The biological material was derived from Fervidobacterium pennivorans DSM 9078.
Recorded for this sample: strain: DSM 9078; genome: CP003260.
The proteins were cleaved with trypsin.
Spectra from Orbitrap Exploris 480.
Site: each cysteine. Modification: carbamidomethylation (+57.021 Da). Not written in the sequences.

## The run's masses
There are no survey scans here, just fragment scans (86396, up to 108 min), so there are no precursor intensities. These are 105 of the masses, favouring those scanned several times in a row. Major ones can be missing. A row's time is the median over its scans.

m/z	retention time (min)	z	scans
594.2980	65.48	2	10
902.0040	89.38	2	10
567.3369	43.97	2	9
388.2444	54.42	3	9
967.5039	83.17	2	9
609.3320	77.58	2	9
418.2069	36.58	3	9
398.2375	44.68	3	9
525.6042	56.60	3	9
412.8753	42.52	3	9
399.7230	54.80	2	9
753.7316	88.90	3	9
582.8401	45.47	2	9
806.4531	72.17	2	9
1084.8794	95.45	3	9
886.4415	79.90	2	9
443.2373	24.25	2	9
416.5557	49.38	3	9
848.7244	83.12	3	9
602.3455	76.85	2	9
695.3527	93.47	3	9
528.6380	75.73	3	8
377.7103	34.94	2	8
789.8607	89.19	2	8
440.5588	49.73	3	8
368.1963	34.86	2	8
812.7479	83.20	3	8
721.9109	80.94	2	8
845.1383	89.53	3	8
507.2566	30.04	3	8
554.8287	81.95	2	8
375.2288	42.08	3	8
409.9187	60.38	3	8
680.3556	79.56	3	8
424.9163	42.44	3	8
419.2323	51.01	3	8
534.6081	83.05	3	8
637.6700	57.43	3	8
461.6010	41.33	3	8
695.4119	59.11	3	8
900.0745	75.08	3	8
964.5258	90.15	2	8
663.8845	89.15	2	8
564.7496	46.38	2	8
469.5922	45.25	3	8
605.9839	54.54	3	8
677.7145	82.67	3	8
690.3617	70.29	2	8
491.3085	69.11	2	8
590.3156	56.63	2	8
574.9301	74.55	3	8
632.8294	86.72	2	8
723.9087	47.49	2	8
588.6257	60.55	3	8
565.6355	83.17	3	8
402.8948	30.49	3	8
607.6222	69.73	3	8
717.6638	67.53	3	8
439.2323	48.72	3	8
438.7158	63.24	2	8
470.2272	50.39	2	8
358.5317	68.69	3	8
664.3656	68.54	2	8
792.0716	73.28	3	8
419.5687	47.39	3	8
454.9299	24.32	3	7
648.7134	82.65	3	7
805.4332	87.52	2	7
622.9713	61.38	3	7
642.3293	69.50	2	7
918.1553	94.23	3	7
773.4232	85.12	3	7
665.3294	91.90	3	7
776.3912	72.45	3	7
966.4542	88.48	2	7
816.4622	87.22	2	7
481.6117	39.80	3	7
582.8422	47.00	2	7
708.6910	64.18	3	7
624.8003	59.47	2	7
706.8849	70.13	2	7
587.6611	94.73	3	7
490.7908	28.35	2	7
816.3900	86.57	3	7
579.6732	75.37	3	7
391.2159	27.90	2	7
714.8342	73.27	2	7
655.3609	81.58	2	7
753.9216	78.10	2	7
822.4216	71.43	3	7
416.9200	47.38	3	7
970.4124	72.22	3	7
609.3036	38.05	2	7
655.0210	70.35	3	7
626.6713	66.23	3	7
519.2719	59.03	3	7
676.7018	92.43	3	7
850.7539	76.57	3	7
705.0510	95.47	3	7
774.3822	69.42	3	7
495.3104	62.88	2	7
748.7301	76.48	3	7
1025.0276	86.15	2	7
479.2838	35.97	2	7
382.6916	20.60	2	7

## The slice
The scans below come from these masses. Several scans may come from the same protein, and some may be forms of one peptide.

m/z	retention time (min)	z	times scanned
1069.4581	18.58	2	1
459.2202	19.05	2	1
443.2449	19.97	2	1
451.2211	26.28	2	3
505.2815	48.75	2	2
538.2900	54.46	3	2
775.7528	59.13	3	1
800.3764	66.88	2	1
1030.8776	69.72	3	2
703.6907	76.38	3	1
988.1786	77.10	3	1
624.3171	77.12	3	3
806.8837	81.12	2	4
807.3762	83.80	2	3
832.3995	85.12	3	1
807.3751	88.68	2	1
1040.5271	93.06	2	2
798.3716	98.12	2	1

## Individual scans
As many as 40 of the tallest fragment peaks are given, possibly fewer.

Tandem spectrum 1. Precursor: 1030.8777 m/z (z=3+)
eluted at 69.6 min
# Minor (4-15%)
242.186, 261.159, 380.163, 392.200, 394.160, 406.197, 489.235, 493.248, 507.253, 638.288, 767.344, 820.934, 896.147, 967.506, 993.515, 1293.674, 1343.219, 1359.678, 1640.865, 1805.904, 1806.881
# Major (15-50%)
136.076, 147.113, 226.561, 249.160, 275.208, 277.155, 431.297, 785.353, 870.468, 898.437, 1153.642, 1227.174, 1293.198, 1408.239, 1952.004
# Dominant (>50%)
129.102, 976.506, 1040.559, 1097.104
Match: IYETMFIIKPDVPEEERNNLVEGVKK [high]
Matched peaks:
129.102 y(1)-18
976.506 y(17)(2+)
1040.559 y(18)(2+)
1097.104 y(19)(2+)
870.468 y(15)(2+)
249.160 a(2)
1227.174 y(21)(2+)
1153.642 y(20)(2+)
277.155 b(2)
275.208 y(2)
785.353 b(6)
136.076 imm. Y
431.297 y(4)
898.437 b(7)
147.113 y(1)
1952.004 y(17)
1640.865 y(14)
406.197 b(3)
638.288 b(5)
767.344 b(6)-18
993.515 b(8)-18
380.163 int. TMF
242.186 int. IK
967.506 y(17)-18(2+)
394.160 int. YET
489.235 b(4)-18
493.248 int. TMFI
261.159 int. FI
820.934 y(14)(2+)
392.200 int. MFI
1343.219 y(23)(2+)
1805.904 b(15)

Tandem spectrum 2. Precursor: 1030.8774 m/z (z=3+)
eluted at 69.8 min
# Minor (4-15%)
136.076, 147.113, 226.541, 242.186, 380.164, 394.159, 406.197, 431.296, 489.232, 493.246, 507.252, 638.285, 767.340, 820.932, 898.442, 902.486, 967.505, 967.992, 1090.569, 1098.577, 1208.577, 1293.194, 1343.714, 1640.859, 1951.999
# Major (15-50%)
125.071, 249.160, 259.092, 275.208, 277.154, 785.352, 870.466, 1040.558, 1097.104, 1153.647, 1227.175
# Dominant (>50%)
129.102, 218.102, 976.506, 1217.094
Same precursor as scan 1 and at about the same time. Recurring here: that scan's y(14)(2+), y(15)(2+), y(17), y(17)(2+), y(18)(2+), y(19)(2+), y(20)(2+) and y(21)(2+).
Match: IYETMFIIKPDVPEEERNNLVEGVKK [high]
Matched peaks:
129.102 y(1)-18
976.506 y(17)(2+)
1097.104 y(19)(2+)
1040.558 y(18)(2+)
870.466 y(15)(2+)
249.160 a(2)
1153.647 y(20)(2+)
1227.175 y(21)(2+)
277.154 b(2)
275.208 y(2)
785.352 b(6)
259.092 int. EE
147.113 y(1)
136.076 imm. Y
967.505 y(17)-18(2+)
1951.999 y(17)
898.442 b(7)
431.296 y(4)
507.252 b(4)
242.186 int. IK
380.164 int. TMF
1640.859 y(14)
406.197 b(3)
967.992 b(16)(2+)
820.932 y(14)(2+)
489.232 b(4)-18
493.246 int. TMFI
767.340 b(6)-18
394.159 int. YET
638.285 b(5)

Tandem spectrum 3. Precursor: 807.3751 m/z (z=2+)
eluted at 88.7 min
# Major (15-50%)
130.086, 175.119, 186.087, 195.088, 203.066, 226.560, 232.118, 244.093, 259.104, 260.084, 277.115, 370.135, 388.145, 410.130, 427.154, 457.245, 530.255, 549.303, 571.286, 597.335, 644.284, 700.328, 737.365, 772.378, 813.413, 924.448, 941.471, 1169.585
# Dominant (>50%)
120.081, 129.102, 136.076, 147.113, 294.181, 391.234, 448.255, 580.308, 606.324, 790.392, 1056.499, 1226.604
Match: SN(+0.98)GQGLDQLENYFK [high]
Matched peaks:
1056.499 y(8)
1226.604 y(10)
147.113 y(1)
294.181 y(2)
129.102 y(1)-18
120.081 imm. F
136.076 imm. Y
700.328 y(5)
571.286 y(4)
813.413 y(6)
941.471 y(7)
1169.585 y(9)
924.448 y(7)-17
130.086 y(1)-17
457.245 y(3)
186.087 int. GQ
370.135 b(4)-18
203.066 b(2)
388.145 b(4)
427.154 b(5)-18
244.093 int. DQ
260.084 b(3)

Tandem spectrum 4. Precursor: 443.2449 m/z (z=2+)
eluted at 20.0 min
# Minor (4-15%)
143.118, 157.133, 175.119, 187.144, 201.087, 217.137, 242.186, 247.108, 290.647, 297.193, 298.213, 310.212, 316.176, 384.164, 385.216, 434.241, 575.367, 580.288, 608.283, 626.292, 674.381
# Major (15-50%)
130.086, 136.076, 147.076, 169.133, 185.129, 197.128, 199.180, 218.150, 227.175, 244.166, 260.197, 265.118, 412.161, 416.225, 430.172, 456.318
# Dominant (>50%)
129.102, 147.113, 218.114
Match: EYHPVIK [high]
Matched peaks:
129.102 y(1)-18
147.113 y(1)
260.197 y(2)
130.086 y(1)-17
456.318 y(4)
412.161 b(3)-18
136.076 imm. Y
265.118 a(2)
430.172 b(3)
608.283 b(5)-18
242.186 y(2)-18
297.193 y(5)(2+)
434.241 precursor-18(2+)
626.292 b(5)
310.212 int. PVI

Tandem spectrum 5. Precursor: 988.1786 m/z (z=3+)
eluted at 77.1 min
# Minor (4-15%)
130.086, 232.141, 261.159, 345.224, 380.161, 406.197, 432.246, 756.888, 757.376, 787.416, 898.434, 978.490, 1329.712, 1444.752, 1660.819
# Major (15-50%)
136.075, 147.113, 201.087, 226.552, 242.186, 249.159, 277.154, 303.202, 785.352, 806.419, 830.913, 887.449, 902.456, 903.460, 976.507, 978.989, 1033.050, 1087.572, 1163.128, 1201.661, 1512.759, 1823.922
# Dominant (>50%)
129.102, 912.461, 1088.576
Relative to scan 2, the neutral mass is about 128.10 Da lighter. Recurring here: scan 2's b(2), b(3), b(6), b(7) and y(1). Shifted by that mass, divided by the ion's charge: scan 2's y(4) to 303.202 (y(3) here), y(14) to 1512.759 (y(13) here), y(14)(2+) to 756.888 (y(13)(2+) here), y(15)(2+) to 806.419 (y(14)(2+) here), y(17) to 1823.922 (y(16) here).
Match: IYETMFIIKPDVPEEERNNLVEGVK [high]
Matched peaks:
912.461 y(16)(2+)
129.102 y(1)-18
976.507 y(17)(2+)
1033.050 y(18)(2+)
249.159 a(2)
806.419 y(14)(2+)
1823.922 y(16)
277.154 b(2)
1163.128 y(20)(2+)
1512.759 y(13)
147.113 y(1)
136.075 imm. Y
303.202 y(3)
903.460 b(15)(2+)
785.352 b(6)
242.186 int. IK
432.246 y(4)
898.434 b(7)
756.888 y(13)(2+)
406.197 b(3)
261.159 int. FI
380.161 int. TMF
130.086 y(1)-17

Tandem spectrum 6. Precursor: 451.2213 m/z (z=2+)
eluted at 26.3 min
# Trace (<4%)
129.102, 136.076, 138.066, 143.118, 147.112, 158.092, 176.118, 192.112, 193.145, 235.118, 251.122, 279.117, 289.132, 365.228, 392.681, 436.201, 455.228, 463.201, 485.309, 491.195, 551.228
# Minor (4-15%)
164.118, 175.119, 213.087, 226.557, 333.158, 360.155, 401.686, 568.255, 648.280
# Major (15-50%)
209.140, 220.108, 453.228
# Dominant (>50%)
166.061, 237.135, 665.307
Match: VHPDFMR [high]
Matched peaks:
665.307 y(5)
237.135 b(2)
453.228 y(3)
209.140 a(2)
175.119 y(1)
401.686 y(6)(2+)
360.155 int. PDF
648.280 y(5)-17
213.087 int. PD
568.255 y(4)
333.158 y(5)(2+)
392.681 y(6)-18(2+)
289.132 y(2)-17
551.228 y(4)-17
158.092 y(1)-17
436.201 y(3)-17
251.122 int. FM-28
235.118 int. HP
491.195 int. PDFM
279.117 int. FM

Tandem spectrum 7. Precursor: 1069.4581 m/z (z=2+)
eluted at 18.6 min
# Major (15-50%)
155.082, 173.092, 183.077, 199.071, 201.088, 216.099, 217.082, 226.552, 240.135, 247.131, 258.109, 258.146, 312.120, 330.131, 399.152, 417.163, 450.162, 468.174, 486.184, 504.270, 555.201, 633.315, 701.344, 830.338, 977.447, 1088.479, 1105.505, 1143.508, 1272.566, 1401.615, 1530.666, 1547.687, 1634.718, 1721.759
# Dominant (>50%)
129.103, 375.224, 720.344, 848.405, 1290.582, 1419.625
Match: EAESSSQEGQQEGASEEKVE [high]
Matched peaks:
1290.582 y(12)
848.405 y(8)
1419.625 y(13)
375.224 y(3)
720.344 y(6)
977.447 y(9)
201.088 b(2)
312.120 b(3)-18
183.077 b(2)-18
240.135 int. EK-18
399.152 b(4)-18
217.082 int. ES
1634.718 y(15)
330.131 b(3)
1088.479 y(10)-17
1105.505 y(10)
504.270 y(4)
173.092 a(2)
1272.566 y(12)-18
258.146 int. EK
199.071 int. ES-18
1401.615 y(13)-18
258.109 int. QE
1530.666 y(14)-17
486.184 b(5)-18
1721.759 y(16)
633.315 y(5)
1547.687 y(14)
417.163 b(4)
216.099 int. SQ
247.131 y(2)

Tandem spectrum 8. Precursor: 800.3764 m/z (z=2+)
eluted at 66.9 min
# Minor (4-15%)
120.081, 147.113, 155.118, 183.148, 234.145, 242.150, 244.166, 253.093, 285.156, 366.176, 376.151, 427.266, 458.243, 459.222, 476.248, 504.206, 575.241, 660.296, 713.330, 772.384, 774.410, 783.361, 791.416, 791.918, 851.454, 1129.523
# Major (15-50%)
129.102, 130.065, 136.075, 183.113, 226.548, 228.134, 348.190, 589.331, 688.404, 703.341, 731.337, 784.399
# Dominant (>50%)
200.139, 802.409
Match: no reliable match

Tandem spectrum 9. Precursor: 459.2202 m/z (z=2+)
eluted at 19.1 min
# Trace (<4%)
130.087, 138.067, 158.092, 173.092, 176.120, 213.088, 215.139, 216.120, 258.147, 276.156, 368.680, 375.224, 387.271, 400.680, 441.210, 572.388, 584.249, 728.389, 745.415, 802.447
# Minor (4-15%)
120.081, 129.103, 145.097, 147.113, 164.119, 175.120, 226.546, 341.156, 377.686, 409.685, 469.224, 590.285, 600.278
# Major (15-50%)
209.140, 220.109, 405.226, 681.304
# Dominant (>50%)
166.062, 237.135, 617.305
Against scan 6, this peptide measures about 16.00 Da heavier. The peaks in common include scan 6's b(2) and y(1). Shifted by that mass, divided by the ion's charge: scan 6's y(3) to 469.224, y(4) to 584.249, y(5) to 681.304, y(5)(2+) to 341.156, y(6)(2+) to 409.685.
Match: VHPDFM(+15.99)R [high]
Matched peaks:
617.305 y(5)-64
237.135 b(2)
681.304 y(5)
209.140 a(2)
405.226 y(3)-64
175.120 y(1)
469.224 y(3)
120.081 imm. F
409.685 y(6)(2+)
377.686 y(6)-64(2+)
341.156 y(5)(2+)
584.249 y(4)
158.092 y(1)-17
400.680 y(6)-18(2+)

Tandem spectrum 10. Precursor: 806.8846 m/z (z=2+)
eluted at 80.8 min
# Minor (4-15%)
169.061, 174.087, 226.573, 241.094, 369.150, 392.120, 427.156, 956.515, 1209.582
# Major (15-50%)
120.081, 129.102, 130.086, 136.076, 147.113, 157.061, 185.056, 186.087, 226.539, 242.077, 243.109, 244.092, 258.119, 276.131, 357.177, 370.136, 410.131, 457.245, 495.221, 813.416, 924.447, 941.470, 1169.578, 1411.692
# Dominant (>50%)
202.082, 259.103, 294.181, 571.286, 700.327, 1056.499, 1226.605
Relative to scan 3, this peptide measures about 0.98 Da lighter. Recurring here: that scan's y(3), y(4), y(5), y(6), y(7), y(8), y(9) and y(10). Shifted by that mass: that scan's b(2) to 202.082, b(3) to 259.103.
Match: SNGQGLDQLENYFK [high]
Matched peaks:
1226.605 y(10)
1056.499 y(8)
202.082 b(2)
259.103 b(3)
294.181 y(2)
700.327 y(5)
571.286 y(4)
147.113 y(1)
813.416 y(6)
941.470 y(7)
129.102 y(1)-18
186.087 int. GQ
457.245 y(3)
1169.578 y(9)
244.092 int. DQ
120.081 imm. F
924.447 y(7)-17
130.086 y(1)-17
136.076 imm. Y
243.109 int. GQG
185.056 b(2)-17
1411.692 y(12)
370.136 b(4)-17
357.177 int. LDQ
242.077 b(3)-17
427.156 b(5)-17
241.094 b(3)-18
1209.582 y(10)-17
369.150 b(4)-18
174.087 a(2)

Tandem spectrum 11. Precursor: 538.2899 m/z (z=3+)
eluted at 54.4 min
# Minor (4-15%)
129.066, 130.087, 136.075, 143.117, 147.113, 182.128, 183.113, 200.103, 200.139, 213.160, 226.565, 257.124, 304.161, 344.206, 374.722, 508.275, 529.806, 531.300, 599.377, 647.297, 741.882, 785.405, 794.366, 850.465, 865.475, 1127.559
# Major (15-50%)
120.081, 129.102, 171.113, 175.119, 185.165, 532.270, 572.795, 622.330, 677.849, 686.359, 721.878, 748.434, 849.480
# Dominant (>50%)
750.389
Match: LGAQVENVDRWGIR [high]
Matched peaks:
750.389 y(13)(2+)
622.330 y(10)(2+)
171.113 b(2)
721.878 y(12)(2+)
175.119 y(1)
686.359 y(11)(2+)
572.795 y(9)(2+)
677.849 y(11)-17(2+)
508.275 y(8)(2+)
344.206 y(5)(2+)
257.124 int. GAQ
741.882 y(13)-17(2+)
143.117 a(2)
200.103 int. AQ
785.405 y(6)-17
1127.559 y(9)-17
531.300 y(4)
129.066 int. GA

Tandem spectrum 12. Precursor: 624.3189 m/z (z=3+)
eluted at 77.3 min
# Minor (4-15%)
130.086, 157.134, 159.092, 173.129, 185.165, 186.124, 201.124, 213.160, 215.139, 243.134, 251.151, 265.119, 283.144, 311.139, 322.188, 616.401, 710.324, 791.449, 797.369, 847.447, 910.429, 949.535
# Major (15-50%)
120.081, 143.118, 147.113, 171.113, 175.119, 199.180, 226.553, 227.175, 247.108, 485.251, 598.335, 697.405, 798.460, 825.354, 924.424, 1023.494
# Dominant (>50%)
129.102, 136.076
Match: IGKYFEGDYTVIYFR [medium]; alternatively IGKYFEGDYTVLYFR [very low]
I/L variants: identical fragment masses.
Matched peaks, taking the likeliest candidate:
136.076 imm. Y
598.335 y(4)
120.081 imm. F
143.118 a(2)
485.251 y(3)
697.405 y(5)
175.119 y(1)
247.108 int. YT-18
798.460 y(6)
171.113 b(2)
265.119 int. YT
185.165 int. VI-28
283.144 int. YF-28
173.129 int. TV-28
201.124 int. TV
213.160 int. VI
910.429 b(8)
322.188 y(2)
186.124 int. GK
311.139 int. YF

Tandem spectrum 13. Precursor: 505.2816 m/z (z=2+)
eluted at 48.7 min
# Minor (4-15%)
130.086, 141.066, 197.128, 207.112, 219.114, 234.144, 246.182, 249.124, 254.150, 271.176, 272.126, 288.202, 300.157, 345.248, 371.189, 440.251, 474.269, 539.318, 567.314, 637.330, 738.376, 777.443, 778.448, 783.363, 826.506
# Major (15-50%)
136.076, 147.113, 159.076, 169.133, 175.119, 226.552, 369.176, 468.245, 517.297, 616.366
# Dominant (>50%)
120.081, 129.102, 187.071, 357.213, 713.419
Match: no confident match

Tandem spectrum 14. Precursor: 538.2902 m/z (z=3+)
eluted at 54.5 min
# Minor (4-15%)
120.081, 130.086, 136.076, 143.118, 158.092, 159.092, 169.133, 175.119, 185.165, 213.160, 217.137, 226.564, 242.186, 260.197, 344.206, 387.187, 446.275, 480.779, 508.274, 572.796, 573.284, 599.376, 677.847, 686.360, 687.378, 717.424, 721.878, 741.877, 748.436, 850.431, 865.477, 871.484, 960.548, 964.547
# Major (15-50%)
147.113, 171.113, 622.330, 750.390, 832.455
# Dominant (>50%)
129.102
The same precursor as scan 11 and at about the same time. Recurring here: scan 11's y(1), y(5)(2+), y(8)(2+), y(9)(2+), y(10)(2+), y(11)(2+), y(12)(2+) and y(13)(2+).
Match: LGAQVENVDRWGIR [high]
Matched peaks:
750.390 y(13)(2+)
622.330 y(10)(2+)
171.113 b(2)
175.119 y(1)
686.360 y(11)(2+)
721.878 y(12)(2+)
572.796 y(9)(2+)
677.847 y(11)-17(2+)
159.092 imm. W
344.206 y(5)(2+)
508.274 y(8)(2+)
143.118 a(2)
158.092 y(1)-17
741.877 y(13)-17(2+)

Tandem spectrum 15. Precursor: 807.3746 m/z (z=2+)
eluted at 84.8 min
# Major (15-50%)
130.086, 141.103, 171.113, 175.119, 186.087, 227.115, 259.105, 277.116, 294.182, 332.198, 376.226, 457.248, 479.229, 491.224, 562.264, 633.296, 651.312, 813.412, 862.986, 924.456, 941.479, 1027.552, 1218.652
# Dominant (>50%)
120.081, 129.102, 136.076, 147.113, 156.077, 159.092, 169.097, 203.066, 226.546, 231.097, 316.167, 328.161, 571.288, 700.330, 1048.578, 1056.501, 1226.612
The same precursor as scan 3, but 4 min earlier. Recurring here: that scan's y(2), y(3), y(4), y(5), y(6), y(7), y(8) and y(10).
Match: SN(+0.98)GQGLDQLENYFK [fairly high]
Matched peaks:
1056.501 y(8)
120.081 imm. F
1226.612 y(10)
136.076 imm. Y
129.102 y(1)-18
147.113 y(1)
203.066 b(2)
700.330 y(5)
571.288 y(4)
294.182 y(2)
813.412 y(6)
941.479 y(7)
130.086 y(1)-17
924.456 y(7)-17
457.248 y(3)

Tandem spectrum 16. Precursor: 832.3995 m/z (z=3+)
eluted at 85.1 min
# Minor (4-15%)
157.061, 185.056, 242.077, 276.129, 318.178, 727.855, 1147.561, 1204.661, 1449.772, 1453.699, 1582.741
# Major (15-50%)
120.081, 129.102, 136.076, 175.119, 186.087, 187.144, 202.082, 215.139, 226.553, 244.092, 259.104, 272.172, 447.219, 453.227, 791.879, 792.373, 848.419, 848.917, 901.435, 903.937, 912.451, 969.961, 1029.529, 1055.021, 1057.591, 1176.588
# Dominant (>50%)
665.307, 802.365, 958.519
Against scan 10, the neutral mass is about 882.42 Da heavier. The peaks in common include scan 10's b(2) and b(3). Moved by the same mass: scan 10's y(1) to 1029.529 (y(8) here), y(2) to 1176.588 (y(9) here), y(4) to 1453.699 (y(11) here), y(5) to 1582.741 (y(12) here).
Match: SNGQGLDQLENYFKVHPDFMR [high]
Matched peaks:
665.307 y(5)
802.365 y(6)
202.082 b(2)
1055.021 y(17)(2+)
901.435 y(7)
259.104 b(3)
969.961 y(15)(2+)
453.227 y(3)
136.076 imm. Y
120.081 imm. F
1176.588 y(9)
175.119 y(1)
848.917 y(13)(2+)+i
1029.529 y(8)
903.937 y(14)-17(2+)
244.092 int. DQ
912.451 y(14)(2+)
792.373 y(12)(2+)+i
848.419 y(13)(2+)
186.087 int. GQ
791.879 y(12)(2+)
1582.741 y(12)
185.056 b(2)-17
1147.561 y(19)(2+)
1453.699 y(11)
242.077 b(3)-17

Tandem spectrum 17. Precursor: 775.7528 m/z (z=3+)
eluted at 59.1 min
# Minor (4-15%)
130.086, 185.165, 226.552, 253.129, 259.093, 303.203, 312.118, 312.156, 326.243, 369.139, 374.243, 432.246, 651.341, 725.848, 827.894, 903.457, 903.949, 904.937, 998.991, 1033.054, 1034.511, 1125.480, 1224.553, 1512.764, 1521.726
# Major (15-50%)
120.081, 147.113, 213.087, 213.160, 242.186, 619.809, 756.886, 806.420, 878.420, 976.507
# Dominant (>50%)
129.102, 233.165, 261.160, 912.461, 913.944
Against scan 5, the neutral mass is about 637.28 Da lighter. The peaks in common include scan 5's y(3), y(4), y(13), y(13)(2+), y(14)(2+), y(16)(2+), y(17)(2+) and y(18)(2+). Shifted by that mass: that scan's b(7) to 261.160 (b(2) here).
Match: FIIKPDVPEEERNNLVEGVK [fairly high]
Matched peaks:
912.461 y(16)(2+)
129.102 y(1)-18
261.160 b(2)
233.165 a(2)
242.186 int. IK
213.160 int. LV
806.420 y(14)(2+)
147.113 y(1)
120.081 imm. F
213.087 int. PD
756.886 y(13)(2+)
976.507 y(17)(2+)
185.165 int. LV-28
303.203 y(3)
1033.054 y(18)(2+)
1512.764 y(13)
130.086 y(1)-17
432.246 y(4)
903.949 y(16)-17(2+)
651.341 y(17)(3+)
312.156 int. PDV
374.243 b(3)
903.457 y(16)-18(2+)
259.093 int. EE

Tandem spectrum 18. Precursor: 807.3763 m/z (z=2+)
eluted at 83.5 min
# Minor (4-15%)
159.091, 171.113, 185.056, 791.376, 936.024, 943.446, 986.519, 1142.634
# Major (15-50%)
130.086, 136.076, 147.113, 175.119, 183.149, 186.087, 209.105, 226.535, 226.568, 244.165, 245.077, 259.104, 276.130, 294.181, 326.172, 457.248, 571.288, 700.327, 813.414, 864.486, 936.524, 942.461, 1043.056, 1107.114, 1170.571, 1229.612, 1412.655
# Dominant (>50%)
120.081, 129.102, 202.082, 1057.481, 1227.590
Same precursor as scan 3, but 5 min earlier. A modification may sit on another residue here, which would move the fragments between the two sites. The peaks in common include scan 3's y(1), y(2), y(3), y(4), y(5) and y(6).
Match: SNGQGLDQ(+0.98)LENYFK [high]
Matched peaks:
129.102 y(1)-18
1227.590 y(10)
1057.481 y(8)
120.081 imm. F
202.082 b(2)
259.104 b(3)
136.076 imm. Y
147.113 y(1)
571.288 y(4)
813.414 y(6)
294.181 y(2)
942.461 y(7)
700.327 y(5)
186.087 int. GQ
1170.571 y(9)
130.086 y(1)-17
245.077 int. DQ(+0.98)
457.248 y(3)
1412.655 y(12)
171.113 int. GL
185.056 b(2)-17

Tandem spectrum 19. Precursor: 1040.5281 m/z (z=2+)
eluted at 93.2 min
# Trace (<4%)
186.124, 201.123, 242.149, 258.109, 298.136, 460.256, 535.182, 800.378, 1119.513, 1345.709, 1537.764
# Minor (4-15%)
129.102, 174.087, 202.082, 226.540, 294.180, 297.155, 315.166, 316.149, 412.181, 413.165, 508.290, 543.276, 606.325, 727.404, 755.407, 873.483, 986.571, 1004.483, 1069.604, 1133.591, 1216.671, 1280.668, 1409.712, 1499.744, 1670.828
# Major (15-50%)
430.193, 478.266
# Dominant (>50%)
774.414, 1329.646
Match: unknown

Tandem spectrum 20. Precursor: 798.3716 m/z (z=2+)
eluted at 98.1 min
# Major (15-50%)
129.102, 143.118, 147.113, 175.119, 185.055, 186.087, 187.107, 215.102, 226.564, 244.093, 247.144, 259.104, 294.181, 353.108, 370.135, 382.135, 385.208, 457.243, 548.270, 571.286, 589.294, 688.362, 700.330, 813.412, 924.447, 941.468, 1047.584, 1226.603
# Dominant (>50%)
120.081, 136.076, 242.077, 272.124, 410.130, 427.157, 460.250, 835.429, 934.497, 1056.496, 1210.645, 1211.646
Relative to scan 10, this peptide measures about 17.03 Da lighter. The peaks in common include scan 10's y(2), y(3), y(4), y(5), y(6), y(7), y(8) and y(10). Moved by the same mass: that scan's b(2) to 185.055, b(3) to 242.077.
Match: SN(-17.03)GQGLDQLENYFK [medium]; alternatively SNGQ(-17.03)GLDQLENYFK [very low]
The fragments leave the site open.
Matched peaks, taking the likeliest candidate:
410.130 b(5)-17
1056.496 y(8)
136.076 imm. Y
120.081 imm. F
427.157 b(5)
242.077 b(3)
185.055 b(2)
147.113 y(1)
1226.603 y(10)
571.286 y(4)
294.181 y(2)
129.102 y(1)-18
370.135 b(4)
700.330 y(5)
813.412 y(6)
941.468 y(7)
186.087 int. GQ
924.447 y(7)-17
457.243 y(3)
244.093 int. DQ
353.108 b(4)-17

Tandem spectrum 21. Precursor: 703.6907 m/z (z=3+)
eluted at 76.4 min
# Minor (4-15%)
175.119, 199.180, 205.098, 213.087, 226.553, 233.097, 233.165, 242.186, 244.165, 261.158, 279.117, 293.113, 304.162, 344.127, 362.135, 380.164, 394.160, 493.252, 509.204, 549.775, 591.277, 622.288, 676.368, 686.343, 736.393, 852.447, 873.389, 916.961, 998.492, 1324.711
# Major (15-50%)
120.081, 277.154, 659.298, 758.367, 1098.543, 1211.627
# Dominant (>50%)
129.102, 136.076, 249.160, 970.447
Compared with scan 5, this peptide measures about 853.46 Da lighter. Shared peaks include that scan's b(2). Shifted by that mass, divided by the ion's charge: that scan's y(13) to 659.298 (y(5) here), y(16) to 970.447 (y(8) here), y(17)(2+) to 549.775 (y(9)(2+) here), y(20)(2+) to 736.393 (y(12)(2+) here).
Match: IYETMFIIKPDVPEEER [high]
Matched peaks:
970.447 y(8)
136.076 imm. Y
249.160 a(2)
1098.543 y(9)
758.367 y(6)
120.081 imm. F
1211.627 y(10)
277.154 b(2)
659.298 y(5)
916.961 y(15)(2+)
380.164 int. TMF
175.119 y(1)
998.492 y(16)(2+)
1324.711 y(11)
509.204 int. ETMF
304.162 y(2)
242.186 int. IK
213.087 int. PD
549.775 y(9)(2+)
261.158 int. FI
293.113 int. YE
736.393 y(12)(2+)
873.389 y(7)
394.160 int. YET
233.097 int. TM
233.165 int. FI-28
279.117 int. MF
493.252 int. TMFI

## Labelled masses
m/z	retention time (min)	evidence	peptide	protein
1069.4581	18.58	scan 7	EAESSSQEGQQEGASEEKVE	rpsF
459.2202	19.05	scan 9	VHPDFM(+15.99)R	rpsF
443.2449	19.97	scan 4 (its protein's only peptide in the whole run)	EYHPVIK	Diacylglycerol kinase (H9UCJ3) (rests on one peptide)
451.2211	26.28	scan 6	VHPDFMR	rpsF
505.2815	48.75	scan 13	unlabelled	-
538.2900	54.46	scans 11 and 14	LGAQVENVDRWGIR	rpsF
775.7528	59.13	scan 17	FIIKPDVPEEERNNLVEGVK	rpsF
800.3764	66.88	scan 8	unlabelled	-
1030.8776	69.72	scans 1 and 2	IYETMFIIKPDVPEEERNNLVEGVKK	rpsF
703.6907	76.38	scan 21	IYETMFIIKPDVPEEER	rpsF
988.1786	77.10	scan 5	IYETMFIIKPDVPEEERNNLVEGVK	rpsF
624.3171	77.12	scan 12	IGKYFEGDYTVIYFR (I or L uncertain)	rpsF
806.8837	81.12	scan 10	SNGQGLDQLENYFK	rpsF
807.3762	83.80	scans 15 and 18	SNGQGLDQ(+0.98)LENYFK	rpsF
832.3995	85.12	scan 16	SNGQGLDQLENYFKVHPDFMR	rpsF
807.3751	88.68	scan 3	SN(+0.98)GQGLDQLENYFK	rpsF
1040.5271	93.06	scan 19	unlabelled	-
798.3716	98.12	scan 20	SN(-17.03)GQGLDQLENYFK (uncertain)	rpsF, if the peptide is right

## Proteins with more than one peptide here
- Scans 1, 2, 3, 5, 6, 7, 9, 10, 11, 12, 14, 15, 16, 17, 18 and 21: 10 peptides of Small ribosomal subunit protein bS6 (rpsF, H9UA36). These scans cover residues 3-28, 34-47, 53-88 and 110-129 of its 129 residues. Scan 20 may belong here too.